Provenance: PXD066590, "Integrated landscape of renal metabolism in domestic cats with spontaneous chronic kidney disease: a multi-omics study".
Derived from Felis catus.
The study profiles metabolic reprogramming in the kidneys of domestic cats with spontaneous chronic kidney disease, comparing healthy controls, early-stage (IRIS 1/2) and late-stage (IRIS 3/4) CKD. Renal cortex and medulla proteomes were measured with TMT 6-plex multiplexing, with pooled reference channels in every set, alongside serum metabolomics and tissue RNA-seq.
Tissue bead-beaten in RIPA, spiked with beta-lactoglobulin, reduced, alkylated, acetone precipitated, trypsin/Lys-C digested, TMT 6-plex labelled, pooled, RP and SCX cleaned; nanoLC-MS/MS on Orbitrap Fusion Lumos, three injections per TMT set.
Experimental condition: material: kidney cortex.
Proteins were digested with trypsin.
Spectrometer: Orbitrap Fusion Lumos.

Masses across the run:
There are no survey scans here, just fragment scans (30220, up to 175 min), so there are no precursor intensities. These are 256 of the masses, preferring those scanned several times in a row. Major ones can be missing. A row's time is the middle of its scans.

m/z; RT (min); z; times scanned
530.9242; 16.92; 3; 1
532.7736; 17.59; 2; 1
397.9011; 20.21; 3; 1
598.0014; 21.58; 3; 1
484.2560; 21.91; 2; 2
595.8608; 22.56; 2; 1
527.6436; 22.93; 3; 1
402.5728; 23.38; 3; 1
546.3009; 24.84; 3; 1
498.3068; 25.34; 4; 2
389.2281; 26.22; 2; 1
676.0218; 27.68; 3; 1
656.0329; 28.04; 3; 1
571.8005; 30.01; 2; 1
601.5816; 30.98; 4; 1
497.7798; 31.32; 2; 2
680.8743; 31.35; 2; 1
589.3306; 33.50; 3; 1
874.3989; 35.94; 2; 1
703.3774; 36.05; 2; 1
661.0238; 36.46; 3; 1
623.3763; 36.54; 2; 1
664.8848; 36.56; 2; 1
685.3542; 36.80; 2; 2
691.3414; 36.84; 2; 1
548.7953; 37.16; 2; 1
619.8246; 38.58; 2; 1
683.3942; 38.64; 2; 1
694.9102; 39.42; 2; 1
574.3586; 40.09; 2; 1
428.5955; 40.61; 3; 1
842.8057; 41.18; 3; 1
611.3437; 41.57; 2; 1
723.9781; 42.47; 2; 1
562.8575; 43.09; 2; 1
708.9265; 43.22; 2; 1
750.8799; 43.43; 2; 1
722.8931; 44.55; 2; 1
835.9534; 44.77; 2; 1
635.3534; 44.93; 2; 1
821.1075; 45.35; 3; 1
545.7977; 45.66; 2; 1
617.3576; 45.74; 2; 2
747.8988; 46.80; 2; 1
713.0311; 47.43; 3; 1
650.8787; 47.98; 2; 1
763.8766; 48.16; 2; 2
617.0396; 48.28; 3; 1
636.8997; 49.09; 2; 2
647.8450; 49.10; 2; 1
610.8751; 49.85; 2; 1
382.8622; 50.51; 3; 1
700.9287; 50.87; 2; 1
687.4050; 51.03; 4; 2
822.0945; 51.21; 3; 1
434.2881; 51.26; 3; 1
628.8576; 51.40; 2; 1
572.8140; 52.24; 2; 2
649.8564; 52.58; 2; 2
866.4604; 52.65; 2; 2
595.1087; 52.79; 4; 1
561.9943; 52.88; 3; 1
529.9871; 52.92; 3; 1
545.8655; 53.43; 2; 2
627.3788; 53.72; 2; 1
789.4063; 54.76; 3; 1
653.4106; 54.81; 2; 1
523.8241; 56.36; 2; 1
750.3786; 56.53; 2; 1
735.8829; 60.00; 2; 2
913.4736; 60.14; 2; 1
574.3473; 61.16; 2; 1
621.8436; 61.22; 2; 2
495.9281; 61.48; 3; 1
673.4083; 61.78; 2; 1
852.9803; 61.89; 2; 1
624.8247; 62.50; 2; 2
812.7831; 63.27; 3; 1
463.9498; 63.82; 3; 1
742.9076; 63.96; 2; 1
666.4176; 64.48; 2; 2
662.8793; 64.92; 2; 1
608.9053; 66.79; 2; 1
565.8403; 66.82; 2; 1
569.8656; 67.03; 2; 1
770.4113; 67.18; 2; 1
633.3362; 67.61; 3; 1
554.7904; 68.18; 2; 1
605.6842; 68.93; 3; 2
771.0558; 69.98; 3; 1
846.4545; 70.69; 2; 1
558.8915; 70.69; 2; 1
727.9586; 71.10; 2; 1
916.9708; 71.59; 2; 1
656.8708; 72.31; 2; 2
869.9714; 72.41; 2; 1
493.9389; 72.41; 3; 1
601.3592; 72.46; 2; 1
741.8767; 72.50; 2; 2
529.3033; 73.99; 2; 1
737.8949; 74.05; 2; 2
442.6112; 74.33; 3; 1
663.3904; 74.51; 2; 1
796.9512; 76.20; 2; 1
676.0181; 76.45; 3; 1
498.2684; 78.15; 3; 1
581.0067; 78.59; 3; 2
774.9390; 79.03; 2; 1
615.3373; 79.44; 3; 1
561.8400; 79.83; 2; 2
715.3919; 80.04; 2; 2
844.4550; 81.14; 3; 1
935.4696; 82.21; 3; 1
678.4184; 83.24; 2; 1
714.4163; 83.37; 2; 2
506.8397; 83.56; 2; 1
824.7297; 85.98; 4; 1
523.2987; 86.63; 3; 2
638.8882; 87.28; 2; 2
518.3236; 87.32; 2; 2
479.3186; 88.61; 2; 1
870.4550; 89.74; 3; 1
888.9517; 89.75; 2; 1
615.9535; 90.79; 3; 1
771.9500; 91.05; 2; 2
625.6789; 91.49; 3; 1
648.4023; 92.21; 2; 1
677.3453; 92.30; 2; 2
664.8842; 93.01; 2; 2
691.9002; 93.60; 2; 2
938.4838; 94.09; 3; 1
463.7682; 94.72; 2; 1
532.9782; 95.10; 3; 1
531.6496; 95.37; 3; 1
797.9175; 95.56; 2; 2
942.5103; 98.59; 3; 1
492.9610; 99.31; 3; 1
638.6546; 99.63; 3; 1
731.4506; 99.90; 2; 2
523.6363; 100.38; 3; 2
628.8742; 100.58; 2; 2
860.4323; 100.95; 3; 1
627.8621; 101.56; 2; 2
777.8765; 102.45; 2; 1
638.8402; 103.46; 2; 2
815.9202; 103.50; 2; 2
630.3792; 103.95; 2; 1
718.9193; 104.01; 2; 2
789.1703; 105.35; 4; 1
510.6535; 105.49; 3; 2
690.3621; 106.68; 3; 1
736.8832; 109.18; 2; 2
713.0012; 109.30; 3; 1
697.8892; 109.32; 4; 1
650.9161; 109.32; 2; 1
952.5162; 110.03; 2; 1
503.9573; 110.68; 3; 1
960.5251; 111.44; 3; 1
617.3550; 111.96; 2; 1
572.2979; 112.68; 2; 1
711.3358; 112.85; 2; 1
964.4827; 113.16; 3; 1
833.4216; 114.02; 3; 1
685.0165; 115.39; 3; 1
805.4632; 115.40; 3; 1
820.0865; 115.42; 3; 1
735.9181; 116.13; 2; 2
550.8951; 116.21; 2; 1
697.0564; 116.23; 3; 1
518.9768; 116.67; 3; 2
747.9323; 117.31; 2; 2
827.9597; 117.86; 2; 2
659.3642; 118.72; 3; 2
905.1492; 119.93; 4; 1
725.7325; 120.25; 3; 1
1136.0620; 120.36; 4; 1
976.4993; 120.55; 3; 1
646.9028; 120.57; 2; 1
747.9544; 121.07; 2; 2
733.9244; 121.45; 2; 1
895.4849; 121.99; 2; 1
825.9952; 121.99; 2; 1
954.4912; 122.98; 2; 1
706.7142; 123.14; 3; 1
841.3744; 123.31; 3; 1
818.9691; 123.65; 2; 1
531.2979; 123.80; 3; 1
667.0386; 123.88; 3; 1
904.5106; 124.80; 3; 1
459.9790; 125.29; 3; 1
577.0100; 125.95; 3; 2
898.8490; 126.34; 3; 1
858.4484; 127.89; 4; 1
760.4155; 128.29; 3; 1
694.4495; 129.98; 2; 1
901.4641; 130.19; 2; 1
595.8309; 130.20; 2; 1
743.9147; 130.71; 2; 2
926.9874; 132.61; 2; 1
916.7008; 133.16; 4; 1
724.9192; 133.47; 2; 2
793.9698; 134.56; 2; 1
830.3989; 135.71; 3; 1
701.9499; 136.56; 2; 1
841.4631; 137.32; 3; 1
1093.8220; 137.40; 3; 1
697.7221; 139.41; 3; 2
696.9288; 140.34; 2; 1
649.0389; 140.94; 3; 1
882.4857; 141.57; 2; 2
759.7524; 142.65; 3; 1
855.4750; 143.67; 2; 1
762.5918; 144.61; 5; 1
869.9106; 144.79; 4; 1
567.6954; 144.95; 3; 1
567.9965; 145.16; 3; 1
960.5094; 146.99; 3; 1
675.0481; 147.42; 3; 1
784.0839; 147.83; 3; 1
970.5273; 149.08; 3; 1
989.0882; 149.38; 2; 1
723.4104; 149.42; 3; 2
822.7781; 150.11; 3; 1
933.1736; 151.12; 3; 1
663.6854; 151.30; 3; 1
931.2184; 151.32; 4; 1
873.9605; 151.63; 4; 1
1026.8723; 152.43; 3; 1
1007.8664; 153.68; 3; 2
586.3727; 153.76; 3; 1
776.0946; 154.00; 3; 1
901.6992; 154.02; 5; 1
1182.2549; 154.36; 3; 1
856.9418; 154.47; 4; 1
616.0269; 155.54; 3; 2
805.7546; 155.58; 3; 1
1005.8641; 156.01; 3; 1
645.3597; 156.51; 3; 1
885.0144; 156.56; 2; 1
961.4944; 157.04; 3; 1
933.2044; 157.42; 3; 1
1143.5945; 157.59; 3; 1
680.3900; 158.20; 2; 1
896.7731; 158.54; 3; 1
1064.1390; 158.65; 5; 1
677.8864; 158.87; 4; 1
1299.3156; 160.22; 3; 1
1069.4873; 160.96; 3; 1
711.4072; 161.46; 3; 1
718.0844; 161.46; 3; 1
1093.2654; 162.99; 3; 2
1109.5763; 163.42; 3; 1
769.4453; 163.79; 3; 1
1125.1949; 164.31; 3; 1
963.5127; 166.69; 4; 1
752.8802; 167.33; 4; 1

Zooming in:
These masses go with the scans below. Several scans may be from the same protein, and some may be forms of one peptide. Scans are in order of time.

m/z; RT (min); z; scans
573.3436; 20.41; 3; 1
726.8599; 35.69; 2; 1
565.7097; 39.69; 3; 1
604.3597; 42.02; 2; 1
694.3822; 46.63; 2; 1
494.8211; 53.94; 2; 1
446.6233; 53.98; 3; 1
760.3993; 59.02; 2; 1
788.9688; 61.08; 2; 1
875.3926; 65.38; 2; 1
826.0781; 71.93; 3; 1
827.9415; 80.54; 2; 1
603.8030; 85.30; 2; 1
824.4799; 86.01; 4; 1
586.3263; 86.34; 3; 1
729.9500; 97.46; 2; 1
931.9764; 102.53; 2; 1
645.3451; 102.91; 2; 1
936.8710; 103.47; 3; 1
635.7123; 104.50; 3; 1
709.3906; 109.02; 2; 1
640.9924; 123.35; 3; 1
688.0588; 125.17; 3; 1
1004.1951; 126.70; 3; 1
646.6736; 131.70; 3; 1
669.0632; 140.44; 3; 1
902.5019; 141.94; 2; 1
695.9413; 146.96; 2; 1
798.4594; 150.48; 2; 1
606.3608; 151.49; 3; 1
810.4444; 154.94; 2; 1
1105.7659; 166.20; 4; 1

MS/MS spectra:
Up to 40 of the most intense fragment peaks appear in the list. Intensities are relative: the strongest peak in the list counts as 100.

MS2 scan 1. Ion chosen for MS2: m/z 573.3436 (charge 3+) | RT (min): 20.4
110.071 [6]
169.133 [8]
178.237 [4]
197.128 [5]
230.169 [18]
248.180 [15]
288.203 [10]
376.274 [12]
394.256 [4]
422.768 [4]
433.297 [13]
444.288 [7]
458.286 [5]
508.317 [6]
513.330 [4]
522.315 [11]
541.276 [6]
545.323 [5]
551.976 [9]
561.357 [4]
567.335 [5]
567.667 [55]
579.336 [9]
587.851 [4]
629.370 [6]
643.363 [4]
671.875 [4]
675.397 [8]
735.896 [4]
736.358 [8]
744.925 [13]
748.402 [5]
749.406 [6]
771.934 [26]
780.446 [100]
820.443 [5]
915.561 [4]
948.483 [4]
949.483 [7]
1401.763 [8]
What it could be:
* (tmt)-K(tmt)AEGAQNQGK(tmt) (99%)
From: Ribosome receptor lysine/proline rich domain-containing protein (RRBP1, A0ABI7VW46)
Fragment ions:
- 376.274: y(1)
- 433.297: y(2)
- 561.357: y(3)
- 675.397: y(4)
- 394.256: b(3)²⁺
- 422.768: b(4)²⁺
- 915.561: b(5)
- 458.286: b(5)²⁺
- 522.315: b(6)²⁺
- 579.336: b(7)²⁺
- 643.363: b(8)²⁺
- 671.875: b(9)²⁺
- 567.335: precursor-H2O³⁺
- 567.667: precursor-NH3³⁺
- 230.169: whole tag

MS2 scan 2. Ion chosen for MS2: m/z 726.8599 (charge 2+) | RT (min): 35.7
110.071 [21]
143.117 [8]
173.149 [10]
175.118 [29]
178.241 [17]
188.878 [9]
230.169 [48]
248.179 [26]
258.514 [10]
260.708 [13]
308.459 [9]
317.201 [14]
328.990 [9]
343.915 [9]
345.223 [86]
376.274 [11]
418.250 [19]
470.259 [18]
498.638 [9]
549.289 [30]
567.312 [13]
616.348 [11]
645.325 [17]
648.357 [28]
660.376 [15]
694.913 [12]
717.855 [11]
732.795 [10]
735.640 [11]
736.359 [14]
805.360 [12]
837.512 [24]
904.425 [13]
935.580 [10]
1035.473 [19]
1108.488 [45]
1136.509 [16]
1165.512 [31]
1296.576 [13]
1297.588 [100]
What it could be:
* (tmt)-STMVC(cam)AGGDGIR (99%)
From: Chymotrypsin-like elastase family member 1 (CELA1, Q5R1M5)
Fragment ions:
- 175.118: y(1)
- 345.223: y(3)
- 645.325: y(7)
- 805.360: y(8)
- 904.425: y(9)
- 1035.473: y(10)
- 1136.509: y(11)
- 317.201: b(1)
- 418.250: b(2)
- 549.289: b(3)
- 648.357: b(4)
- 1108.488: b(9)
- 1165.512: b(10)
- 717.855: precursor-H2O²⁺
- 230.169: whole tag

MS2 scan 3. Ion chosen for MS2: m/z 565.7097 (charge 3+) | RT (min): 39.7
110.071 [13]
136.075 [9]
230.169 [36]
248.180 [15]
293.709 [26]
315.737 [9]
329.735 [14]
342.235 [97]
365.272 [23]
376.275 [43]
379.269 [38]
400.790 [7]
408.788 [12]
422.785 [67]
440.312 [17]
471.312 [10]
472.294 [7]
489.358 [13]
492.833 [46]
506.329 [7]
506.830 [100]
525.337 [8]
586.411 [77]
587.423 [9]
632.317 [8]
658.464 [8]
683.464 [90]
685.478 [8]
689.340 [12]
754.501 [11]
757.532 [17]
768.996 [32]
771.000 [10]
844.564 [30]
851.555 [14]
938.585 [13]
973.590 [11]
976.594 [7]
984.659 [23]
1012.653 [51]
What it could be:
* (tmt)-K(tmt)AVSPAPPIK(tmt) (99%)
From: NADH dehydrogenase [ubiquinone] 1 alpha subcomplex subunit 7 (A0ABI8ASG2)
Fragment ions:
- 376.275: y(1)
- 489.358: y(2)
- 586.411: y(3)
- 293.709: y(3)²⁺
- 683.464: y(4)
- 342.235: y(4)²⁺
- 754.501: y(5)
- 851.555: y(6)
- 938.585: y(7)
- 587.423: b(1)
- 658.464: b(2)
- 329.735: b(2)²⁺
- 757.532: b(3)
- 379.269: b(3)²⁺
- 844.564: b(4)
- 422.785: b(4)²⁺
- 471.312: b(5)²⁺
- 1012.653: b(6)
- 506.830: b(6)²⁺
- 984.659: a(6)
- 230.169: whole tag

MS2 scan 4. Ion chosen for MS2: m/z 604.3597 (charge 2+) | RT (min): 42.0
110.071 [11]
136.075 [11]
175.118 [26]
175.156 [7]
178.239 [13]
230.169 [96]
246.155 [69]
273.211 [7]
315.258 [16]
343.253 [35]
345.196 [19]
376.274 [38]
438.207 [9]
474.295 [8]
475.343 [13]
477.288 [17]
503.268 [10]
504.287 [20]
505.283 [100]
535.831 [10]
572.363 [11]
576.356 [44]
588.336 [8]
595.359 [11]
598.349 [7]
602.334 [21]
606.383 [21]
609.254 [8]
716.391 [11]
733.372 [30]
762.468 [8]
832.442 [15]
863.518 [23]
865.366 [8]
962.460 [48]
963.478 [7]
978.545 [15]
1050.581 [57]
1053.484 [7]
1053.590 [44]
What it could be:
* (tmt)-DTGVMVK(tmt) (99%)
From: polyribonucleotide nucleotidyltransferase (PNPT1, A0ABI7VQZ0)
Fragment ions:
- 376.274: y(1)
- 475.343: y(2)
- 606.383: y(3)
- 762.468: y(5)
- 863.518: y(6)
- 345.196: b(1)
- 503.268: b(3)
- 602.334: b(4)
- 733.372: b(5)
- 832.442: b(6)
- 230.169: whole tag

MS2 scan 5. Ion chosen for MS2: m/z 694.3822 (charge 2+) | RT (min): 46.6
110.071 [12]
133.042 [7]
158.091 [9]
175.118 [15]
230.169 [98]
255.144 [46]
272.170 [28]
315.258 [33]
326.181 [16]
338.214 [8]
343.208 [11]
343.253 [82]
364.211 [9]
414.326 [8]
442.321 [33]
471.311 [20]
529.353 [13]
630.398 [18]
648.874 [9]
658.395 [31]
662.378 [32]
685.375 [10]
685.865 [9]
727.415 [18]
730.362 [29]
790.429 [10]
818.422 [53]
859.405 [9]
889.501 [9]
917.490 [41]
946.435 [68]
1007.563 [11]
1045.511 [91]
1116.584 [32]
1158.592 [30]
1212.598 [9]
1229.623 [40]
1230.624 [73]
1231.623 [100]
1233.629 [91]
What it could be:
* (tmt)-LVSEC(cam)VQAPR (99%)
From: D-aspartate oxidase (DDO, A0ABI7VYI5)
Fragment ions:
- 175.118: y(1)
- 272.170: y(2)
- 343.208: y(3)
- 730.362: y(6)
- 859.405: y(7)
- 946.435: y(8)
- 1045.511: y(9)
- 343.253: b(1)
- 442.321: b(2)
- 529.353: b(3)
- 658.395: b(4)
- 818.422: b(5)
- 917.490: b(6)
- 1116.584: b(8)
- 158.091: y(1)-NH3
- 255.144: y(2)-NH3
- 326.181: y(3)-NH3
- 315.258: a(1)
- 414.326: a(2)
- 630.398: a(4)
- 790.429: a(5)
- 889.501: a(6)
- 685.375: precursor-H2O²⁺
- 685.865: precursor-NH3²⁺
- 133.042: C(cam) immonium
- 230.169: whole tag

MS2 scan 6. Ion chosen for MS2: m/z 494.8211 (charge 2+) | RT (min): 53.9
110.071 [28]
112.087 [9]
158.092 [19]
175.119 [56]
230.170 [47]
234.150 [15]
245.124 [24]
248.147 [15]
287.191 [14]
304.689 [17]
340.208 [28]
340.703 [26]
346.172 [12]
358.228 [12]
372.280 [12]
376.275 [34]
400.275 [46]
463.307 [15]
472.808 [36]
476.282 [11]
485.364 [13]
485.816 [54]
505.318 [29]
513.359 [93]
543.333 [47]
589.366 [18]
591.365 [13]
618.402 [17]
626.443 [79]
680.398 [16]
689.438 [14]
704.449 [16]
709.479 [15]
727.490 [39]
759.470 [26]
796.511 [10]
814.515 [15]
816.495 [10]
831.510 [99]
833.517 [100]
What it could be:
* (tmt)-GLILTSR (99%)
From: DJ-1/PfpI domain-containing protein (PARK7, A0ABI7ZWL6)
Fragment ions:
- 175.119: y(1)
- 476.282: y(4)
- 589.366: y(5)
- 287.191: b(1)
- 400.275: b(2)
- 513.359: b(3)
- 626.443: b(4)
- 727.490: b(5)
- 814.515: b(6)
- 158.092: y(1)-NH3
- 245.124: y(2)-NH3
- 346.172: y(3)-NH3
- 709.479: b(5)-H2O
- 796.511: b(6)-H2O
- 372.280: a(2)
- 485.364: a(3)
- 485.816: precursor-H2O²⁺
- 112.087: R-NH3 immonium
- 230.170: whole tag

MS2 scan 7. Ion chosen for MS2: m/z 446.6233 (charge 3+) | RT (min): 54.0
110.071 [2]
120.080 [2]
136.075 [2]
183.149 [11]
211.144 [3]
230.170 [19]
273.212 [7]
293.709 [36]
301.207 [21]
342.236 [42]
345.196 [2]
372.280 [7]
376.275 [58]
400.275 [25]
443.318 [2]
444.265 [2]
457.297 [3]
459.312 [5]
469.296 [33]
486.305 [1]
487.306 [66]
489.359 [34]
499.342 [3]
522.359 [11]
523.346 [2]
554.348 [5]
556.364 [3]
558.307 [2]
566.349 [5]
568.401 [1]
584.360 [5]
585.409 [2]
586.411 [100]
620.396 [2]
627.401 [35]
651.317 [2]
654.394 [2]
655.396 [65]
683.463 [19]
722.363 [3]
Against scan 3, the neutral mass is about 357.26 Da lighter. The peaks in common include that scan's y(1), y(2), y(3), y(3)²⁺, y(4) and y(4)²⁺. Moved by the same mass: scan 3's b(2) to 301.207 (b(1) here), b(3) to 400.275 (b(2) here), b(4) to 487.306 (b(3) here), b(6) to 655.396 (b(5) here).
What it could be:
* (tmt)-AVSPAPPIK(tmt) (99%)
From: NADH dehydrogenase [ubiquinone] 1 alpha subcomplex subunit 7 (A0ABI8ASG2)
Fragment ions:
- 376.275: y(1)
- 489.359: y(2)
- 586.411: y(3)
- 293.709: y(3)²⁺
- 683.463: y(4)
- 342.236: y(4)²⁺
- 301.207: b(1)
- 400.275: b(2)
- 487.306: b(3)
- 584.360: b(4)
- 655.396: b(5)
- 568.401: y(3)-H2O
- 469.296: b(3)-H2O
- 566.349: b(4)-H2O
- 273.212: a(1)
- 372.280: a(2)
- 459.312: a(3)
- 556.364: a(4)
- 627.401: a(5)
- 183.149: int. PI-CO
- 211.144: int. PI
- 230.170: whole tag

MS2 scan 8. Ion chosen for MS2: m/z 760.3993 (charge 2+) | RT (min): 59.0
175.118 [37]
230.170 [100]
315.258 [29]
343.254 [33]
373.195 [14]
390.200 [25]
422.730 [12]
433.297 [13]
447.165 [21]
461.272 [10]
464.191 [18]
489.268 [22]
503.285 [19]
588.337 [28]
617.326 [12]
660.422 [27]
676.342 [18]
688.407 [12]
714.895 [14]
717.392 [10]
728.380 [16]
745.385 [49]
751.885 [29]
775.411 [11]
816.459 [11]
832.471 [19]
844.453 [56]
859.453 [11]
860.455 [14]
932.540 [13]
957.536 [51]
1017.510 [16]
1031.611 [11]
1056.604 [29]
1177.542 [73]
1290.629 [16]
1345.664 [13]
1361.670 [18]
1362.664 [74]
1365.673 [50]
What it could be:
* (tmt)-IC(cam)NQVLVC(cam)ER (99%)
From: Succinate--CoA ligase [ADP-forming] subunit beta, mitochondrial (SUCLA2, A0ABI7ZC75)
Fragment ions:
- 175.118: y(1)
- 464.191: y(3)
- 676.342: y(5)
- 775.411: y(6)
- 1017.510: y(8)
- 1177.542: y(9)
- 343.254: b(1)
- 503.285: b(2)
- 617.326: b(3)
- 745.385: b(4)
- 844.453: b(5)
- 957.536: b(6)
- 1056.604: b(7)
- 1345.664: b(9)
- 447.165: y(3)-NH3
- 315.258: a(1)
- 717.392: a(4)
- 816.459: a(5)
- 751.885: precursor-NH3²⁺
- 230.170: whole tag
Probable second peptide in the scan: (tmt)-C(cam)VVVGDGAVGK(tmt) (2+, m/z 759.94): y(2) 433.297, b(2) 489.268, b(3) 588.337, y(5) 660.422, y(7) 832.471, b(6) 859.453

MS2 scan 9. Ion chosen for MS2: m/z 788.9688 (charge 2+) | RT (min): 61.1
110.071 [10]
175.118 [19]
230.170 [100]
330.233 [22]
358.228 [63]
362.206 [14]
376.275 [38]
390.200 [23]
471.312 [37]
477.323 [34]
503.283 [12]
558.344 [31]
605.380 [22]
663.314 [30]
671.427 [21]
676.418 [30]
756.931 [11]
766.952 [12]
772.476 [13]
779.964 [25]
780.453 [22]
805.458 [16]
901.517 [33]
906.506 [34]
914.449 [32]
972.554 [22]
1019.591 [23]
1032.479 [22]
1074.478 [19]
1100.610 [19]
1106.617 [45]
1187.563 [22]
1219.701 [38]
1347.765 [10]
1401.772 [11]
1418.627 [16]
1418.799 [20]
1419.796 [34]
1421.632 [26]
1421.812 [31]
What it could be:
* (tmt)-QLSLTEAQTK(tmt) (99%)
From: Ribosome receptor lysine/proline rich domain-containing protein (RRBP1, A0ABI7VW46)
Fragment ions:
- 376.275: y(1)
- 477.323: y(2)
- 605.380: y(3)
- 676.418: y(4)
- 805.458: y(5)
- 906.506: y(6)
- 1019.591: y(7)
- 1106.617: y(8)
- 1219.701: y(9)
- 358.228: b(1)
- 471.312: b(2)
- 558.344: b(3)
- 671.427: b(4)
- 772.476: b(5)
- 901.517: b(6)
- 972.554: b(7)
- 1100.610: b(8)
- 330.233: a(1)
- 779.964: precursor-H2O²⁺
- 780.453: precursor-NH3²⁺
- 230.170: whole tag
Probable second peptide in the scan: (tmt)-C(cam)LC(cam)PASNPLC(cam)R (2+, m/z 788.88): y(1) 175.118, b(2) 503.283, b(3) 663.314, y(8) 914.449, b(7) 1032.479, y(9) 1074.478, y(10) 1187.563

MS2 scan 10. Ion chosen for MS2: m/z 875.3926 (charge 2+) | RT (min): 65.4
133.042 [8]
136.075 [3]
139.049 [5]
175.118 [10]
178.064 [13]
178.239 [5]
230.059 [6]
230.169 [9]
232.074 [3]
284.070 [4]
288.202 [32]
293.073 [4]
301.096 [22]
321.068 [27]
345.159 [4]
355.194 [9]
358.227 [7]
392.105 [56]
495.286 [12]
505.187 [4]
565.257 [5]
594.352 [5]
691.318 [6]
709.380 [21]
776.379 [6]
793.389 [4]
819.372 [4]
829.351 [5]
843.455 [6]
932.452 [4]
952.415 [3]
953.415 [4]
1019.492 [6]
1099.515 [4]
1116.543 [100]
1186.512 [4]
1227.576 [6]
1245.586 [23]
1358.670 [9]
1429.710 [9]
What it could be:
* C(cam)C(cam)ALEPSLQGAC(cam)DIR (99%)
From: D-aspartate oxidase (DDO, A0ABI7VYI5)
Fragment ions:
- 175.118: y(1)
- 288.202: y(2)
- 691.318: y(6)
- 819.372: y(7)
- 932.452: y(8)
- 1019.492: y(9)
- 1116.543: y(10)
- 1245.586: y(11)
- 1358.670: y(12)
- 1429.710: y(13)
- 321.068: b(2)
- 392.105: b(3)
- 505.187: b(4)
- 1099.515: y(10)-NH3
- 1227.576: y(11)-H2O
- 133.042: a(1)
- 293.073: a(2)
- 232.074: int. C(cam)A
- 345.159: int. C(cam)AL

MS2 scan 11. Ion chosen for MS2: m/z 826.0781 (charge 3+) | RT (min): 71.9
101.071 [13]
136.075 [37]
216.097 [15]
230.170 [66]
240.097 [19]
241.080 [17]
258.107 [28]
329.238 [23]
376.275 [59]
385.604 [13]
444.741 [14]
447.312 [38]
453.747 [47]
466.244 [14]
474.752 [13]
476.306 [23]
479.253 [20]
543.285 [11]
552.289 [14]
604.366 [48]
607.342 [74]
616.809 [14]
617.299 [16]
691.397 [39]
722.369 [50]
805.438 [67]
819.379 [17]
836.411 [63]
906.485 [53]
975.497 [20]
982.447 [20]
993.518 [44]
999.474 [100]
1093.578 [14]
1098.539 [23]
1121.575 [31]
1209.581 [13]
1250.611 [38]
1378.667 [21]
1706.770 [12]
What it could be:
* (tmt)-VFQSNTSQEQVYNDC(cam)AK(tmt) (99%)
From: Kinesin-like protein (KIF5B, A0ABI7ZCH8)
Fragment ions:
- 376.275: y(1)
- 447.312: y(2)
- 607.342: y(3)
- 722.369: y(4)
- 836.411: y(5)
- 999.474: y(6)
- 1098.539: y(7)
- 329.238: b(1)
- 476.306: b(2)
- 604.366: b(3)
- 691.397: b(4)
- 805.438: b(5)
- 906.485: b(6)
- 993.518: b(7)
- 1121.575: b(8)
- 1250.611: b(9)
- 1378.667: b(10)
- 819.379: y(5)-NH3
- 982.447: y(6)-NH3
- 1209.581: y(8)-NH3
- 1093.578: a(8)
- 216.097: int. QS
- 240.097: int. QE-H2O
- 258.107: int. QE
- 101.071: Q immonium
- 136.075: Y immonium
- 230.170: whole tag

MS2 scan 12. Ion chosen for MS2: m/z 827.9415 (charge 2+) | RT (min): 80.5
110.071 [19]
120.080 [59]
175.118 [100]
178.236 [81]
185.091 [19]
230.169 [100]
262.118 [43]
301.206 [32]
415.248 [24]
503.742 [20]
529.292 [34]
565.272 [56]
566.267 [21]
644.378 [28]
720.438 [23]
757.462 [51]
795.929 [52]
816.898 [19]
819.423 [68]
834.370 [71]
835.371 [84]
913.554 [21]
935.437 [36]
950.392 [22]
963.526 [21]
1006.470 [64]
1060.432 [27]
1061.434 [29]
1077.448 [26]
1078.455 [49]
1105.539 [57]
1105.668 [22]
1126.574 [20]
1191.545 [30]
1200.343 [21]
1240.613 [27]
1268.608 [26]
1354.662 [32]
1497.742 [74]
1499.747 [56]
What it could be:
* (tmt)-ANNYNEAVYLVR (99%)
From: MIF4G domain-containing protein (NCBP1, A0ABI7WSG4)
Fragment ions:
- 175.118: y(1)
- 720.438: y(6)
- 963.526: y(8)
- 1126.574: y(9)
- 1240.613: y(10)
- 1354.662: y(11)
- 301.206: b(1)
- 415.248: b(2)
- 529.292: b(3)
- 935.437: b(6)
- 1006.470: b(7)
- 1105.539: b(8)
- 1268.608: b(9)
- 819.423: precursor-NH3²⁺
- 230.169: whole tag

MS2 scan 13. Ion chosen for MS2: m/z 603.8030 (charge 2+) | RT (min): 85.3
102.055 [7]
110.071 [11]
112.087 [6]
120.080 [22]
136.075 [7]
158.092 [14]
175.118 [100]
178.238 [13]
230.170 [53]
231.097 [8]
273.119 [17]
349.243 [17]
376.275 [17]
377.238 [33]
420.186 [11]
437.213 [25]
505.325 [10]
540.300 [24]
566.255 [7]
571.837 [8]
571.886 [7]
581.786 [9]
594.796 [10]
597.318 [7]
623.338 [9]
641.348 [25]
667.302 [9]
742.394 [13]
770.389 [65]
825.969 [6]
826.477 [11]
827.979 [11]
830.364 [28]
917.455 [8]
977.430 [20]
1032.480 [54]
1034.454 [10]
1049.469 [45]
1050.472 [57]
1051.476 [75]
What it could be:
* (tmt)-FYTEFDR (99%)
From: renin (REN, A0ABI7Z074)
Fragment ions:
- 175.118: y(1)
- 437.213: y(3)
- 566.255: y(4)
- 667.302: y(5)
- 830.364: y(6)
- 377.238: b(1)
- 540.300: b(2)
- 641.348: b(3)
- 770.389: b(4)
- 917.455: b(5)
- 1032.480: b(6)
- 158.092: y(1)-NH3
- 273.119: y(2)-NH3
- 420.186: y(3)-NH3
- 623.338: b(3)-H2O
- 349.243: a(1)
- 742.394: a(4)
- 594.796: precursor-H2O²⁺
- 231.097: int. TE
- 102.055: E immonium
- 112.087: R-NH3 immonium
- 120.080: F immonium
- 136.075: Y immonium
- 230.170: whole tag

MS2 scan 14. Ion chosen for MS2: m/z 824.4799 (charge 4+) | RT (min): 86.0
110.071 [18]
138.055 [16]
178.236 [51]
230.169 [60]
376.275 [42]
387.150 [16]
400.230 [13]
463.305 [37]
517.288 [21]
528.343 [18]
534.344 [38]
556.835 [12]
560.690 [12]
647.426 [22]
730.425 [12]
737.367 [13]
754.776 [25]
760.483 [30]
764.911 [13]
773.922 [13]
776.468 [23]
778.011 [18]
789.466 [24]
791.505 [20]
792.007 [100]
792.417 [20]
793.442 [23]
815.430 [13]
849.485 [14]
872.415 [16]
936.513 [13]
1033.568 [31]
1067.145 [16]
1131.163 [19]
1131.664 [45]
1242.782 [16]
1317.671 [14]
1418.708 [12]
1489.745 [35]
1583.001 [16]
What it could be:
* (tmt)-EK(tmt)GPELLK(tmt)PPPASTEPSSDLASK(tmt) (99%)
From: Ribosome receptor lysine/proline rich domain-containing protein (RRBP1, A0ABI7VW46)
Fragment ions:
- 376.275: y(1)
- 463.305: y(2)
- 534.344: y(3)
- 647.426: y(4)
- 849.485: y(6)
- 936.513: y(7)
- 1033.568: y(8)
- 517.288: y(8)²⁺
- 556.835: b(6)²⁺
- 1583.001: b(8)
- 792.007: b(8)²⁺
- 528.343: b(8)³⁺
- 560.690: b(9)³⁺
- 1067.145: b(14)²⁺
- 1131.664: b(15)²⁺
- 754.776: b(15)³⁺
- 387.150: int. PSSD
- 230.169: whole tag

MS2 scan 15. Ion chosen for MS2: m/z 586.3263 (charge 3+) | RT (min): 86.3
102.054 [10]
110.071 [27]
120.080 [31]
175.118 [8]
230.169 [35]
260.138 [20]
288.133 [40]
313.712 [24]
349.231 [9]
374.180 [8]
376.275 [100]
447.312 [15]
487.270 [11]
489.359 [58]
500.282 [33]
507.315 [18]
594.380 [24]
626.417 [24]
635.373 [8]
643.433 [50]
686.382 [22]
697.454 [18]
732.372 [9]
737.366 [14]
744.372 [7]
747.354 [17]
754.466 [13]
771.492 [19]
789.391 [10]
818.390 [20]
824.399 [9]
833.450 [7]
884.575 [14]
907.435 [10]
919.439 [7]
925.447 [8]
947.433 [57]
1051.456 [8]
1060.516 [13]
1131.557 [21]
What it could be:
* (tmt)-EQMEAEIAHLK(tmt) (99%)
From: Ribosome receptor lysine/proline rich domain-containing protein (KTN1, A0ABI7YLP5)
Fragment ions:
- 376.275: y(1)
- 489.359: y(2)
- 626.417: y(3)
- 313.712: y(3)²⁺
- 697.454: y(4)
- 349.231: y(4)²⁺
- 487.270: b(2)
- 747.354: b(4)
- 818.390: b(5)
- 947.433: b(6)
- 1060.516: b(7)
- 1131.557: b(8)
- 919.439: a(6)
- 102.054: E immonium
- 110.071: H immonium
- 230.169: whole tag

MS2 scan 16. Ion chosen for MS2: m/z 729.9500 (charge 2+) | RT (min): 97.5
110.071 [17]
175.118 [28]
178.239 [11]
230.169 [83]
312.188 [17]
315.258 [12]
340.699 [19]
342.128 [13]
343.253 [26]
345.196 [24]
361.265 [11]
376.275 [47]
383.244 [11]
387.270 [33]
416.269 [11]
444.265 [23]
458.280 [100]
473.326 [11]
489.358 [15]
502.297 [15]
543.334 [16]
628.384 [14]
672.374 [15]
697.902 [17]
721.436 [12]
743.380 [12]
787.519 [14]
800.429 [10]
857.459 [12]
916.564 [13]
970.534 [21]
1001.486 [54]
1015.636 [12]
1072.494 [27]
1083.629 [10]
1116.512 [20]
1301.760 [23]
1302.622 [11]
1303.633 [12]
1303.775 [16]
What it could be:
* (tmt)-DVVEQGLLK(tmt) (99%)
From: MYB binding protein 1a (MYBBP1A, A0ABI8AC58)
Fragment ions:
- 376.275: y(1)
- 489.358: y(2)
- 787.519: y(5)
- 916.564: y(6)
- 1015.636: y(7)
- 345.196: b(1)
- 444.265: b(2)
- 543.334: b(3)
- 672.374: b(4)
- 800.429: b(5)
- 857.459: b(6)
- 970.534: b(7)
- 1083.629: b(8)
- 416.269: a(2)
- 721.436: precursor-NH3²⁺
- 230.169: whole tag

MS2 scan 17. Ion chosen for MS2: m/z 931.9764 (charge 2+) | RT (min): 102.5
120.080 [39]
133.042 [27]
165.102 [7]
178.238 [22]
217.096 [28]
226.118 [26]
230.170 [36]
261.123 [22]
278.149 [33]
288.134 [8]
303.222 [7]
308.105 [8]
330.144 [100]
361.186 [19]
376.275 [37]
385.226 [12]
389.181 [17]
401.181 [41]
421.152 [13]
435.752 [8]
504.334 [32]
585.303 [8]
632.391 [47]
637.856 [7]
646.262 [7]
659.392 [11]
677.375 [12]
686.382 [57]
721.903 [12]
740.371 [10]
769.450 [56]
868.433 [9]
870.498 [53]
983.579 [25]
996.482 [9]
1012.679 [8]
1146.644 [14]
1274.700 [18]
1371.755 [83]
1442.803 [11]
What it could be:
* (ac)-AFC(cam)APGAYLTHQQK(tmt) (99%)
From: NADH dehydrogenase [ubiquinone] 1 beta subcomplex subunit 9 (NDUFB9, A0ABI7YNV7)
Fragment ions:
- 376.275: y(1)
- 504.334: y(2)
- 632.391: y(3)
- 769.450: y(4)
- 870.498: y(5)
- 983.579: y(6)
- 1146.644: y(7)
- 1274.700: y(9)
- 637.856: y(9)²⁺
- 1371.755: y(10)
- 686.382: y(10)²⁺
- 1442.803: y(11)
- 721.903: y(11)²⁺
- 261.123: b(2)
- 421.152: b(3)
- 646.262: b(6)
- 677.375: y(10)-H2O²⁺
- 226.118: int. APG
- 308.105: int. FC(cam)
- 389.181: int. PGAY
- 120.080: F immonium
- 133.042: C(cam) immonium
- 230.170: whole tag

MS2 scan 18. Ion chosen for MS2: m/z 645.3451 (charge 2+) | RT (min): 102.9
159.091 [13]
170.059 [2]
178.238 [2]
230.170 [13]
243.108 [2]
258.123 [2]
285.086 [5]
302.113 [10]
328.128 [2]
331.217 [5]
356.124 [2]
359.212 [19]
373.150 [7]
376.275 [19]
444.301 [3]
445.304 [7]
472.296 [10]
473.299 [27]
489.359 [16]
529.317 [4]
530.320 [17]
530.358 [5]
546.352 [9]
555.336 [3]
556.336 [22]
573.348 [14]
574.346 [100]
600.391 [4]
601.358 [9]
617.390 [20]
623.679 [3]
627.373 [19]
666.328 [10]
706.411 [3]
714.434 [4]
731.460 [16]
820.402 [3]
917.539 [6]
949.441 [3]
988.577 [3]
What it could be:
* (tmt)-ENPM(ox)RELR (30%)
* another sequence or form (70%)
From: Elongin-A (ELOA, A0ABI8AMP1), if the peptide is right
Fragment ions:
- 573.348: y(4)
- 359.212: b(1)
- 555.336: y(4)-H2O
- 331.217: a(1)
- 230.170: whole tag

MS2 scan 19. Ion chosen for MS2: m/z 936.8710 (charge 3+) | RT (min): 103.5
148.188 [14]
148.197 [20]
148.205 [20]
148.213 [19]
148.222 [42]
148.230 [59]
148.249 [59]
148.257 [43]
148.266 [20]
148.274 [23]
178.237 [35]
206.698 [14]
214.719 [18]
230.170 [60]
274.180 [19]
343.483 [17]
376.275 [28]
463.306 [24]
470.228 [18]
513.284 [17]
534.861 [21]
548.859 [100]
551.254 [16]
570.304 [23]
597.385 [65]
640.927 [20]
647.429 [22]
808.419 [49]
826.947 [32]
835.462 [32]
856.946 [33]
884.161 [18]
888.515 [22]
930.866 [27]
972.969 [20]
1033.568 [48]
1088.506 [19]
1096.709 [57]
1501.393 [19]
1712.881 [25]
Compared with scan 14, the neutral mass is about 486.30 Da lighter. Shared peaks include scan 14's y(1), y(2), y(4) and y(8). Moved by the same mass, divided by the ion's charge: scan 14's b(8) to 1096.709 (b(6) here), b(8)²⁺ to 548.859 (b(6)²⁺ here), b(15)²⁺ to 888.515 (b(13)²⁺ here).
What it could be:
* (tmt)-GPELLK(tmt)PPPASTEPSSDLASK(tmt) (90%)
From: Ribosome receptor lysine/proline rich domain-containing protein (RRBP1, A0ABI7VW46)
Fragment ions:
- 376.275: y(1)
- 463.306: y(2)
- 647.429: y(4)
- 1033.568: y(8)
- 808.419: y(14)²⁺
- 1712.881: y(15)
- 856.946: y(15)²⁺
- 513.284: b(3)
- 1096.709: b(6)
- 548.859: b(6)²⁺
- 597.385: b(7)²⁺
- 888.515: b(13)²⁺
- 930.866: precursor-H2O³⁺
- 230.170: whole tag

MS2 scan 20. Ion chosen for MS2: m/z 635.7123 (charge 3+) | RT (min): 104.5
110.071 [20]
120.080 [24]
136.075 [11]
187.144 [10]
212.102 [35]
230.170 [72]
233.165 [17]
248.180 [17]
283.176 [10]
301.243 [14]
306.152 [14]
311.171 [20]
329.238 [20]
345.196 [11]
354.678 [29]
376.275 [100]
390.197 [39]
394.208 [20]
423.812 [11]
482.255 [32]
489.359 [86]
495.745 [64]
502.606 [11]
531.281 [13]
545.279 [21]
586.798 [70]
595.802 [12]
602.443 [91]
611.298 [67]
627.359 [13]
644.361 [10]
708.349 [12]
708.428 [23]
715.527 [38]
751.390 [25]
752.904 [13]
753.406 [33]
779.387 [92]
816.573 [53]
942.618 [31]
What it could be:
* (tmt)-DHEPAPNVTILLK(tmt) (99%)
From: Ribosome receptor lysine/proline rich domain-containing protein (RRBP1, A0ABI7VW46)
Fragment ions:
- 376.275: y(1)
- 489.359: y(2)
- 602.443: y(3)
- 715.527: y(4)
- 816.573: y(5)
- 345.196: b(1)
- 482.255: b(2)
- 611.298: b(3)
- 306.152: b(3)²⁺
- 708.349: b(4)
- 354.678: b(4)²⁺
- 779.387: b(5)
- 390.197: b(5)²⁺
- 495.745: b(7)²⁺
- 545.279: b(8)²⁺
- 595.802: b(9)²⁺
- 586.798: b(9)-H2O²⁺
- 751.390: a(5)
- 212.102: int. PN
- 311.171: int. PNV
- 110.071: H immonium
- 230.170: whole tag

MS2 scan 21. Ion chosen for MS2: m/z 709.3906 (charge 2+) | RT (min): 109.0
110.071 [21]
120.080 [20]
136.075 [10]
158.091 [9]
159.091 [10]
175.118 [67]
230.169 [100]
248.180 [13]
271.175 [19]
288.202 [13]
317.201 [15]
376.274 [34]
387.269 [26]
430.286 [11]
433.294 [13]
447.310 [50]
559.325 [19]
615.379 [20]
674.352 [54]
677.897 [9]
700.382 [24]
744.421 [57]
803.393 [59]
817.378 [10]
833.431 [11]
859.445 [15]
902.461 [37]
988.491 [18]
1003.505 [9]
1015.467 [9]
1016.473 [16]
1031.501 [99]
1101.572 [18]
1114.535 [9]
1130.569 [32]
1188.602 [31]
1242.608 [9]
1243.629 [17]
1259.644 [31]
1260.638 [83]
What it could be:
* (tmt)-SLEDEVEVLR (99%)
From: Glucosidase 2 subunit beta (PRKCSH, A0ABI7ZR54)
Fragment ions:
- 175.118: y(1)
- 288.202: y(2)
- 387.269: y(3)
- 615.379: y(5)
- 744.421: y(6)
- 859.445: y(7)
- 988.491: y(8)
- 1101.572: y(9)
- 317.201: b(1)
- 430.286: b(2)
- 559.325: b(3)
- 674.352: b(4)
- 803.393: b(5)
- 902.461: b(6)
- 1031.501: b(7)
- 1130.569: b(8)
- 158.091: y(1)-NH3
- 271.175: y(2)-NH3
- 1003.505: a(7)
- 700.382: precursor-H2O²⁺
- 230.169: whole tag

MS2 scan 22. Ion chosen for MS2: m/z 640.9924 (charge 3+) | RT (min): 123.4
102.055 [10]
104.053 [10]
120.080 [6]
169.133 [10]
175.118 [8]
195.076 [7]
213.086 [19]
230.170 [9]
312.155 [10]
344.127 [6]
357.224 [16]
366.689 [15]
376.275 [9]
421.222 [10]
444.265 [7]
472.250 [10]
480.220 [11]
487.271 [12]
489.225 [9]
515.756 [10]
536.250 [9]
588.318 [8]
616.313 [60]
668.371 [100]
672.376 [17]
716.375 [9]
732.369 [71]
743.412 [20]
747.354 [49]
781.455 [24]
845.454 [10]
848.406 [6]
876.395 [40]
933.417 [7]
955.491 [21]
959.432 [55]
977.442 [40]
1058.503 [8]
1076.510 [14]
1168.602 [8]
What it could be:
* (tmt)-GAEEMETVIPVDVM(ox)R (99%)
From: DJ-1/PfpI domain-containing protein (PARK7, A0ABI7ZWL6)
Fragment ions:
- 175.118: y(1)
- 421.222: y(3)
- 536.250: y(4)
- 732.369: y(6)
- 366.689: y(6)²⁺
- 845.454: y(7)
- 487.271: b(3)
- 616.313: b(4)
- 747.354: b(5)
- 876.395: b(6)
- 977.442: b(7)
- 1076.510: b(8)
- 357.224: y(3)-CH4SO
- 472.250: y(4)-CH4SO
- 668.371: y(6)-CH4SO
- 781.455: y(7)-CH4SO
- 959.432: b(7)-H2O
- 1058.503: b(8)-H2O
- 588.318: a(4)
- 848.406: a(6)
- 312.155: int. PVD
- 102.055: E immonium
- 104.053: M immonium
- 230.170: whole tag

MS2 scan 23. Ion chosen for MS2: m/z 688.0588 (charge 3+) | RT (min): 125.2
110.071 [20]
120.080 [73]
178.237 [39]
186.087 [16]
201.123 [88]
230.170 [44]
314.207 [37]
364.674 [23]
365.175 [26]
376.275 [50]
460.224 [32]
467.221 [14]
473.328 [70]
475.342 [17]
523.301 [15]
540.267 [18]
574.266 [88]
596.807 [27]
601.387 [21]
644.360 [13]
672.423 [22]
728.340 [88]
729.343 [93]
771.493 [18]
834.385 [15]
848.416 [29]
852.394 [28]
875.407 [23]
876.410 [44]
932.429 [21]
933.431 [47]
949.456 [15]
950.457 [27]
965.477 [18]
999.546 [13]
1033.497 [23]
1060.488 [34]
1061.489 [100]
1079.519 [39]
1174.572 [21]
What it could be:
* (tmt)-EMSSSTLNLVVAGAPK(tmt) (99%)
From: polyribonucleotide nucleotidyltransferase (PNPT1, A0ABI7VQZ0)
Fragment ions:
- 376.275: y(1)
- 473.328: y(2)
- 601.387: y(4)
- 672.423: y(5)
- 771.493: y(6)
- 852.394: b(6)
- 965.477: b(7)
- 1079.519: b(8)
- 834.385: b(6)-H2O
- 230.170: whole tag

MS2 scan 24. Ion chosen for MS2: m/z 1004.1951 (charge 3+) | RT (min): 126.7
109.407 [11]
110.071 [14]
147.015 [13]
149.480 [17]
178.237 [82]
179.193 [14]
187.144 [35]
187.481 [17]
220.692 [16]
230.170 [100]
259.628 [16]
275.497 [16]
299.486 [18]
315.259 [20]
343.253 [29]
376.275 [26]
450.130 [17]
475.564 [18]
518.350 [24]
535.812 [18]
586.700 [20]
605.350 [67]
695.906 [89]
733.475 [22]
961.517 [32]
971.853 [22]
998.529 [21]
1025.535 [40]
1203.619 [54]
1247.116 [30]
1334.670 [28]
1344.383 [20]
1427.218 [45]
What it could be:
* (tmt)-IFDLQDWTQEDERDK(tmt)DAAK(tmt) (90%)
From: Succinate--CoA ligase [ADP-forming] subunit beta, mitochondrial (SUCLA2, A0ABI7ZC75)
Fragment ions:
- 376.275: y(1)
- 518.350: y(3)
- 695.906: y(8)²⁺
- 1025.535: y(13)²⁺
- 1203.619: y(16)²⁺
- 1334.670: y(18)²⁺
- 343.253: b(1)
- 605.350: b(3)
- 961.517: b(6)
- 1247.116: b(16)²⁺
- 315.259: a(1)
- 998.529: precursor-NH3³⁺
- 230.170: whole tag

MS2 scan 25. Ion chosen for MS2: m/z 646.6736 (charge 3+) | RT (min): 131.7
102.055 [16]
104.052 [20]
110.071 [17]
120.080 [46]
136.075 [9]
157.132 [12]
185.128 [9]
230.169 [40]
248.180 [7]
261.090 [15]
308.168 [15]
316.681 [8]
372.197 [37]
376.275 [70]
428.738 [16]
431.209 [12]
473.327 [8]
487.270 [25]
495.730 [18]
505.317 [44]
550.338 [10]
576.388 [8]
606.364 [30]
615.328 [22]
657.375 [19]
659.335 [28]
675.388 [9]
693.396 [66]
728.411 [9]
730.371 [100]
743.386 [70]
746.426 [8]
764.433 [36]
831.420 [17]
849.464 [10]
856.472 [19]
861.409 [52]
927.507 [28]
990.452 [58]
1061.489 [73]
What it could be:
* (tmt)-NWEAMEALASTEK(tmt) (99%)
From: Ribosome receptor lysine/proline rich domain-containing protein (KTN1, A0ABI7YLP5)
Fragment ions:
- 376.275: y(1)
- 505.317: y(2)
- 606.364: y(3)
- 693.396: y(4)
- 764.433: y(5)
- 659.335: b(3)
- 730.371: b(4)
- 861.409: b(5)
- 990.452: b(6)
- 1061.489: b(7)
- 675.388: y(4)-H2O
- 746.426: y(5)-H2O
- 157.132: int. AL-CO
- 185.128: int. AL
- 261.090: int. ME
- 102.055: E immonium
- 104.052: M immonium
- 230.169: whole tag

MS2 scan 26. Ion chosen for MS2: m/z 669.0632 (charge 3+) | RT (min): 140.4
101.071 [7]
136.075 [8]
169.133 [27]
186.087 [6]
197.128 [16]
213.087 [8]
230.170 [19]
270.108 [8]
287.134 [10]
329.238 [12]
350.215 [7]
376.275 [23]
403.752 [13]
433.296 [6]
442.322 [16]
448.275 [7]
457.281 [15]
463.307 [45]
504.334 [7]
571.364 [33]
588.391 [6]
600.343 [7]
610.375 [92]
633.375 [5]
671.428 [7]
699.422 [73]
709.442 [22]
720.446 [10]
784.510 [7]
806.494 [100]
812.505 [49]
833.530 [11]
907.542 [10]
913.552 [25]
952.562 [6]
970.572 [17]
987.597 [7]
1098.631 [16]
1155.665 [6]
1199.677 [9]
What it could be:
* (tmt)-VLEQLTGQTPVFSK(tmt) (99%)
From: Elongin-A (ELOA, A0ABI8AMP1)
Fragment ions:
- 376.275: y(1)
- 463.307: y(2)
- 610.375: y(3)
- 709.442: y(4)
- 806.494: y(5)
- 403.752: y(5)²⁺
- 907.542: y(6)
- 329.238: b(1)
- 442.322: b(2)
- 571.364: b(3)
- 699.422: b(4)
- 812.505: b(5)
- 913.552: b(6)
- 970.572: b(7)
- 1098.631: b(8)
- 1199.677: b(9)
- 952.562: b(7)-H2O
- 671.428: a(4)
- 784.510: a(5)
- 169.133: int. PV-CO
- 186.087: int. GQ
- 197.128: int. PV
- 287.134: int. TGQ
- 101.071: Q immonium
- 230.170: whole tag

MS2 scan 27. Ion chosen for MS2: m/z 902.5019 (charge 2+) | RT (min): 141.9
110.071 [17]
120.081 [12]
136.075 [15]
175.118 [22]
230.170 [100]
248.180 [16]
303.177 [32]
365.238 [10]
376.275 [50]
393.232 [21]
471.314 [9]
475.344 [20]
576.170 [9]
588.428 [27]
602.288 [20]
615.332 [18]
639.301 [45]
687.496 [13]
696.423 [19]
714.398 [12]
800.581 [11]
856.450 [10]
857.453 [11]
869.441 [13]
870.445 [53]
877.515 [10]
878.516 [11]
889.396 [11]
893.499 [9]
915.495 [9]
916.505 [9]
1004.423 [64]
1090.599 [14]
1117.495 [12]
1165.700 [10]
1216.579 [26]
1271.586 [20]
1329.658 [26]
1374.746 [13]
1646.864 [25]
What it could be:
* (tmt)-YMDSYDIVLVK(tmt) (99%)
From: 5'-nucleotidase (NT5C3A, A0ABI7WGX9)
Fragment ions:
- 376.275: y(1)
- 475.344: y(2)
- 588.428: y(3)
- 687.496: y(4)
- 800.581: y(5)
- 1165.700: y(8)
- 393.232: b(1)
- 639.301: b(3)
- 889.396: b(5)
- 1004.423: b(6)
- 1216.579: b(8)
- 1329.658: b(9)
- 365.238: a(1)
- 893.499: precursor-H2O²⁺
- 136.075: Y immonium
- 230.170: whole tag
Probable second peptide in the scan: (tmt)-ALGPQC(cam)GGGEDLYILTGAVPSDQR (3+, m/z 901.79): y(1) 175.118, y(2) 303.177, b(3) 471.314, y(5) 602.288, b(5) 696.423, b(6) 856.450, b(11) 1271.586

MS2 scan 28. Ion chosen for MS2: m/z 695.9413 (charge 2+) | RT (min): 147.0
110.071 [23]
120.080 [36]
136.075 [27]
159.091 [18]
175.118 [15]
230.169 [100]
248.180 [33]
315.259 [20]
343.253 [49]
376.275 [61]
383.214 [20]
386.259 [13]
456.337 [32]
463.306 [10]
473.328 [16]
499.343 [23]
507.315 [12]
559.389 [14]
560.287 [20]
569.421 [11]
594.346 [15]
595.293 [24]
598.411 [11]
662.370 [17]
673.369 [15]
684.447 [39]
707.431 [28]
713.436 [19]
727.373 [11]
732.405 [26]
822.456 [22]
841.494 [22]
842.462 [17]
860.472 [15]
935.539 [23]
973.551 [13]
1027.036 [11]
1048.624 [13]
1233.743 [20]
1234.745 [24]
What it could be:
* (tmt)-LILDLSMK(tmt) (99%)
From: PABS domain-containing protein (SMS, A0ABI7VXD0)
Fragment ions:
- 376.275: y(1)
- 507.315: y(2)
- 594.346: y(3)
- 707.431: y(4)
- 822.456: y(5)
- 935.539: y(6)
- 1048.624: y(7)
- 343.253: b(1)
- 456.337: b(2)
- 569.421: b(3)
- 684.447: b(4)
- 315.259: a(1)
- 230.169: whole tag

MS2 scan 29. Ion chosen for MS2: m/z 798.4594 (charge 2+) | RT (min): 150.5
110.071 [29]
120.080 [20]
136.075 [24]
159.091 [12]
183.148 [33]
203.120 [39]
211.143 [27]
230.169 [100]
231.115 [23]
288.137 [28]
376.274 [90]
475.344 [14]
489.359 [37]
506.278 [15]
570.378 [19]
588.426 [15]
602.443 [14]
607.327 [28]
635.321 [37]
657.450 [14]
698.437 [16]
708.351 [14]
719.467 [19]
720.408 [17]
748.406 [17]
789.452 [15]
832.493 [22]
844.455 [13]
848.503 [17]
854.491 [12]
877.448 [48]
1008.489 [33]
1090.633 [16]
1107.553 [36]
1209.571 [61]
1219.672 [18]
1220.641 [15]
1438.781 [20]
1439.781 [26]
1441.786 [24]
What it could be:
* (tmt)-FEELEMVLK(tmt) (99%)
From: Ribosome receptor lysine/proline rich domain-containing protein (KTN1, A0ABI7YLP5)
Fragment ions:
- 376.274: y(1)
- 489.359: y(2)
- 588.426: y(3)
- 719.467: y(4)
- 848.503: y(5)
- 1090.633: y(7)
- 1219.672: y(8)
- 506.278: b(2)
- 635.321: b(3)
- 748.406: b(4)
- 877.448: b(5)
- 1008.489: b(6)
- 1107.553: b(7)
- 1220.641: b(8)
- 607.327: a(3)
- 720.408: a(4)
- 789.452: precursor-H2O²⁺
- 203.120: int. MV-CO
- 231.115: int. MV
- 120.080: F immonium
- 230.169: whole tag

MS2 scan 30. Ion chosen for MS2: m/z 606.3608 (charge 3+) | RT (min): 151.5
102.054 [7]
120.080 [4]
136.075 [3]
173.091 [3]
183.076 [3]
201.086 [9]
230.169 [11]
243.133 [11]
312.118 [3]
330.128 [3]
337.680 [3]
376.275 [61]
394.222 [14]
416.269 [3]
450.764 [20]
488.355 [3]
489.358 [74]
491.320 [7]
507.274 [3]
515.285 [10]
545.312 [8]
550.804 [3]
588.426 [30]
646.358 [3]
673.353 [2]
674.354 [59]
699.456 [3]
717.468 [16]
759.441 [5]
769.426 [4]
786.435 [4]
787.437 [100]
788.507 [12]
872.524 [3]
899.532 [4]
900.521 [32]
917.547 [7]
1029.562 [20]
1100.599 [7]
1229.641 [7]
What it could be:
* (tmt)-SVEELLEAEVLK(tmt) (99%)
From: Ribosome receptor lysine/proline rich domain-containing protein (KTN1, A0ABI7YLP5)
Fragment ions:
- 376.275: y(1)
- 489.358: y(2)
- 588.426: y(3)
- 717.468: y(4)
- 788.507: y(5)
- 917.547: y(6)
- 416.269: b(2)
- 545.312: b(3)
- 674.354: b(4)
- 787.437: b(5)
- 900.521: b(6)
- 1029.562: b(7)
- 1100.599: b(8)
- 1229.641: b(9)
- 699.456: y(4)-H2O
- 899.532: y(6)-H2O
- 450.764: y(6)-NH3²⁺
- 769.426: b(5)-H2O
- 646.358: a(4)
- 759.441: a(5)
- 872.524: a(6)
- 173.091: int. EA-CO
- 183.076: int. EA-H2O
- 201.086: int. EA
- 243.133: int. EL
- 312.118: int. EAE-H2O
- 330.128: int. EAE
- 102.054: E immonium
- 230.169: whole tag

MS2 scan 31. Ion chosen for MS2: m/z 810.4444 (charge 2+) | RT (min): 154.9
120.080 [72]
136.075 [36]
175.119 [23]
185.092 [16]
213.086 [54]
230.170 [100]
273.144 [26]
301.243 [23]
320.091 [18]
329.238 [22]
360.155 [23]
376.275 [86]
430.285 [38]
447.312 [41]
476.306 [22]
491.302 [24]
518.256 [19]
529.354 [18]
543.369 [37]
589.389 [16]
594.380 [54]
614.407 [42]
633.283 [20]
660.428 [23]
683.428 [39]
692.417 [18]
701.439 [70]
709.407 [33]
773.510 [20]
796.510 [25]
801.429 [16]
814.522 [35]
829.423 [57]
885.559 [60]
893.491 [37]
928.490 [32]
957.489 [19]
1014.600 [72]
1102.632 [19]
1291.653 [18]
What it could be:
* (tmt)-VFLALVDDVEDR (99%)
From: UNC-45/Cro1/She4 central domain-containing protein (UNC45A, A0ABI7YBI6)
Fragment ions:
- 175.119: y(1)
- 518.256: y(4)
- 633.283: y(5)
- 1291.653: y(11)
- 329.238: b(1)
- 476.306: b(2)
- 589.389: b(3)
- 660.428: b(4)
- 773.510: b(5)
- 1102.632: b(8)
- 301.243: a(1)
- 120.080: F immonium
- 230.170: whole tag

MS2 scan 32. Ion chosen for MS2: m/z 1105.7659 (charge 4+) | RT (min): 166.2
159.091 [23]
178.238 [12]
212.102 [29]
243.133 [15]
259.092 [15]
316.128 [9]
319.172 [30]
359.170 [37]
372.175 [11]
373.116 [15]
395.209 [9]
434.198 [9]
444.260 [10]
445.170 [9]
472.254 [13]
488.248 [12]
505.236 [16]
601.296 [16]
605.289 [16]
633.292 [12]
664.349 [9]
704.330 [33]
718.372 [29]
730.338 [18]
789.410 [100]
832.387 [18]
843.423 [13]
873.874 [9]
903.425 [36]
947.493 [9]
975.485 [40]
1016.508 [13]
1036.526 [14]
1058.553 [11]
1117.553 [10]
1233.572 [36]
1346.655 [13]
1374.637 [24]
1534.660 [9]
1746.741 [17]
What it could be:
* (tmt)-SQC(cam)LAWEELEDQLPNFLEELPDC(cam)PC(cam)TLAQAQADSGR (99%)
From: Sushi domain containing 2 (SUSD2, A0ABI7ZJR8)
Fragment ions:
- 319.172: y(3)
- 434.198: y(4)
- 505.236: y(5)
- 633.292: y(6)
- 704.330: y(7)
- 832.387: y(8)
- 903.425: y(9)
- 1016.508: y(10)
- 1117.553: y(11)
- 1374.637: y(13)
- 1534.660: y(14)
- 1746.741: y(16)
- 873.874: y(16)²⁺
- 605.289: b(3)
- 718.372: b(4)
- 789.410: b(5)
- 975.485: b(6)
- 1233.572: b(8)
- 1346.655: b(9)
- 947.493: a(6)
- 212.102: int. PN
- 243.133: int. EL
- 259.092: int. EE
- 316.128: int. WE
- 359.170: int. PNF
- 372.175: int. EEL
- 373.116: int. PDC(cam)
- 445.170: int. WEE
- 472.254: int. LPNF
- 601.296: int. PNFLE
- 730.338: int. PNFLEE
- 159.091: W immonium

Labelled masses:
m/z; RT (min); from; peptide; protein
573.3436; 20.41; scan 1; (tmt)-K(tmt)AEGAQNQGK(tmt); RRBP1
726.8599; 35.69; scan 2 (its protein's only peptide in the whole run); (tmt)-STMVC(cam)AGGDGIR; CELA1 (rests on one peptide)
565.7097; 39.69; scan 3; (tmt)-K(tmt)AVSPAPPIK(tmt); NADH dehydrogenase [ubiquinone] 1 alpha subcomplex subunit 7 (A0ABI8ASG2)
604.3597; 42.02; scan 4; (tmt)-DTGVMVK(tmt); PNPT1
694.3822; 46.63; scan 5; (tmt)-LVSEC(cam)VQAPR; DDO
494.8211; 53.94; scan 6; (tmt)-GLILTSR; PARK7
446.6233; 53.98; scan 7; (tmt)-AVSPAPPIK(tmt); NADH dehydrogenase [ubiquinone] 1 alpha subcomplex subunit 7 (A0ABI8ASG2)
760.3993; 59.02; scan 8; (tmt)-IC(cam)NQVLVC(cam)ER; SUCLA2
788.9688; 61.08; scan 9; (tmt)-QLSLTEAQTK(tmt); RRBP1
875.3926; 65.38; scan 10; C(cam)C(cam)ALEPSLQGAC(cam)DIR; DDO
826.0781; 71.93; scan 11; (tmt)-VFQSNTSQEQVYNDC(cam)AK(tmt); KIF5B
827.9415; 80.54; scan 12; (tmt)-ANNYNEAVYLVR; NCBP1
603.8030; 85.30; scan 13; (tmt)-FYTEFDR; REN
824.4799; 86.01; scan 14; (tmt)-EK(tmt)GPELLK(tmt)PPPASTEPSSDLASK(tmt); RRBP1
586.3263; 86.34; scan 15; (tmt)-EQMEAEIAHLK(tmt); KTN1
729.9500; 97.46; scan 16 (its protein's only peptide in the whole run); (tmt)-DVVEQGLLK(tmt); MYBBP1A (rests on one peptide)
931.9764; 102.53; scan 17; (ac)-AFC(cam)APGAYLTHQQK(tmt); NDUFB9
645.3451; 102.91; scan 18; (tmt)-ENPM(ox)RELR (only a guess); ELOA, if the peptide is right
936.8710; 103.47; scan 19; (tmt)-GPELLK(tmt)PPPASTEPSSDLASK(tmt); RRBP1
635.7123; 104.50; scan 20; (tmt)-DHEPAPNVTILLK(tmt); RRBP1
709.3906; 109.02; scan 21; (tmt)-SLEDEVEVLR; PRKCSH
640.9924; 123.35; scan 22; (tmt)-GAEEMETVIPVDVM(ox)R; PARK7
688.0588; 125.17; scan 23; (tmt)-EMSSSTLNLVVAGAPK(tmt); PNPT1
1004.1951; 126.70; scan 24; (tmt)-IFDLQDWTQEDERDK(tmt)DAAK(tmt); SUCLA2
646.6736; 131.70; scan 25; (tmt)-NWEAMEALASTEK(tmt); KTN1
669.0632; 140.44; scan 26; (tmt)-VLEQLTGQTPVFSK(tmt); ELOA
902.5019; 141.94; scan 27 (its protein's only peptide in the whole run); (tmt)-YMDSYDIVLVK(tmt); NT5C3A (rests on one peptide)
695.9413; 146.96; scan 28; (tmt)-LILDLSMK(tmt); SMS
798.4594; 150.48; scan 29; (tmt)-FEELEMVLK(tmt); KTN1
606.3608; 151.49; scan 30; (tmt)-SVEELLEAEVLK(tmt); KTN1
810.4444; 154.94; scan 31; (tmt)-VFLALVDDVEDR; UNC45A
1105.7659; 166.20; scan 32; (tmt)-SQC(cam)LAWEELEDQLPNFLEELPDC(cam)PC(cam)TLAQAQADSGR; SUSD2

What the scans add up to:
- Scans 1, 9, 14, 19 and 20: 5 peptides of Ribosome receptor lysine/proline rich domain-containing protein (RRBP1, A0ABI7VW46). These scans cover residues 191-203, 347-356, 1119-1128 and 1155-1177 of its 1474 residues.
- Scans 3 and 7: 2 peptides of NADH dehydrogenase [ubiquinone] 1 alpha subcomplex subunit 7 (A0ABI8ASG2). These scans cover residues 112-121 of its 132 residues.
- Scans 4 and 23: 2 peptides of polyribonucleotide nucleotidyltransferase (PNPT1, A0ABI7VQZ0). These scans cover residues 192-207 and 675-681 of its 768 residues.
- Scans 5 and 10: 2 peptides of D-aspartate oxidase (DDO, A0ABI7VYI5). These scans cover residues 291-305 and 358-367 of its 375 residues.
- Scans 6 and 22: 2 peptides of DJ-1/PfpI domain-containing protein (PARK7, A0ABI7ZWL6). These scans cover residues 13-27 and 130-136 of its 169 residues.
- Scans 8 and 24: 2 peptides of Succinate--CoA ligase [ADP-forming] subunit beta, mitochondrial (SUCLA2, A0ABI7ZC75). These scans cover residues 155-164 and 292-310 of its 467 residues.
- Scans 15, 25, 29 and 30: 4 peptides of Ribosome receptor lysine/proline rich domain-containing protein (KTN1, A0ABI7YLP5). These scans cover residues 413-423, 789-800, 905-913 and 1013-1025 of its 1330 residues.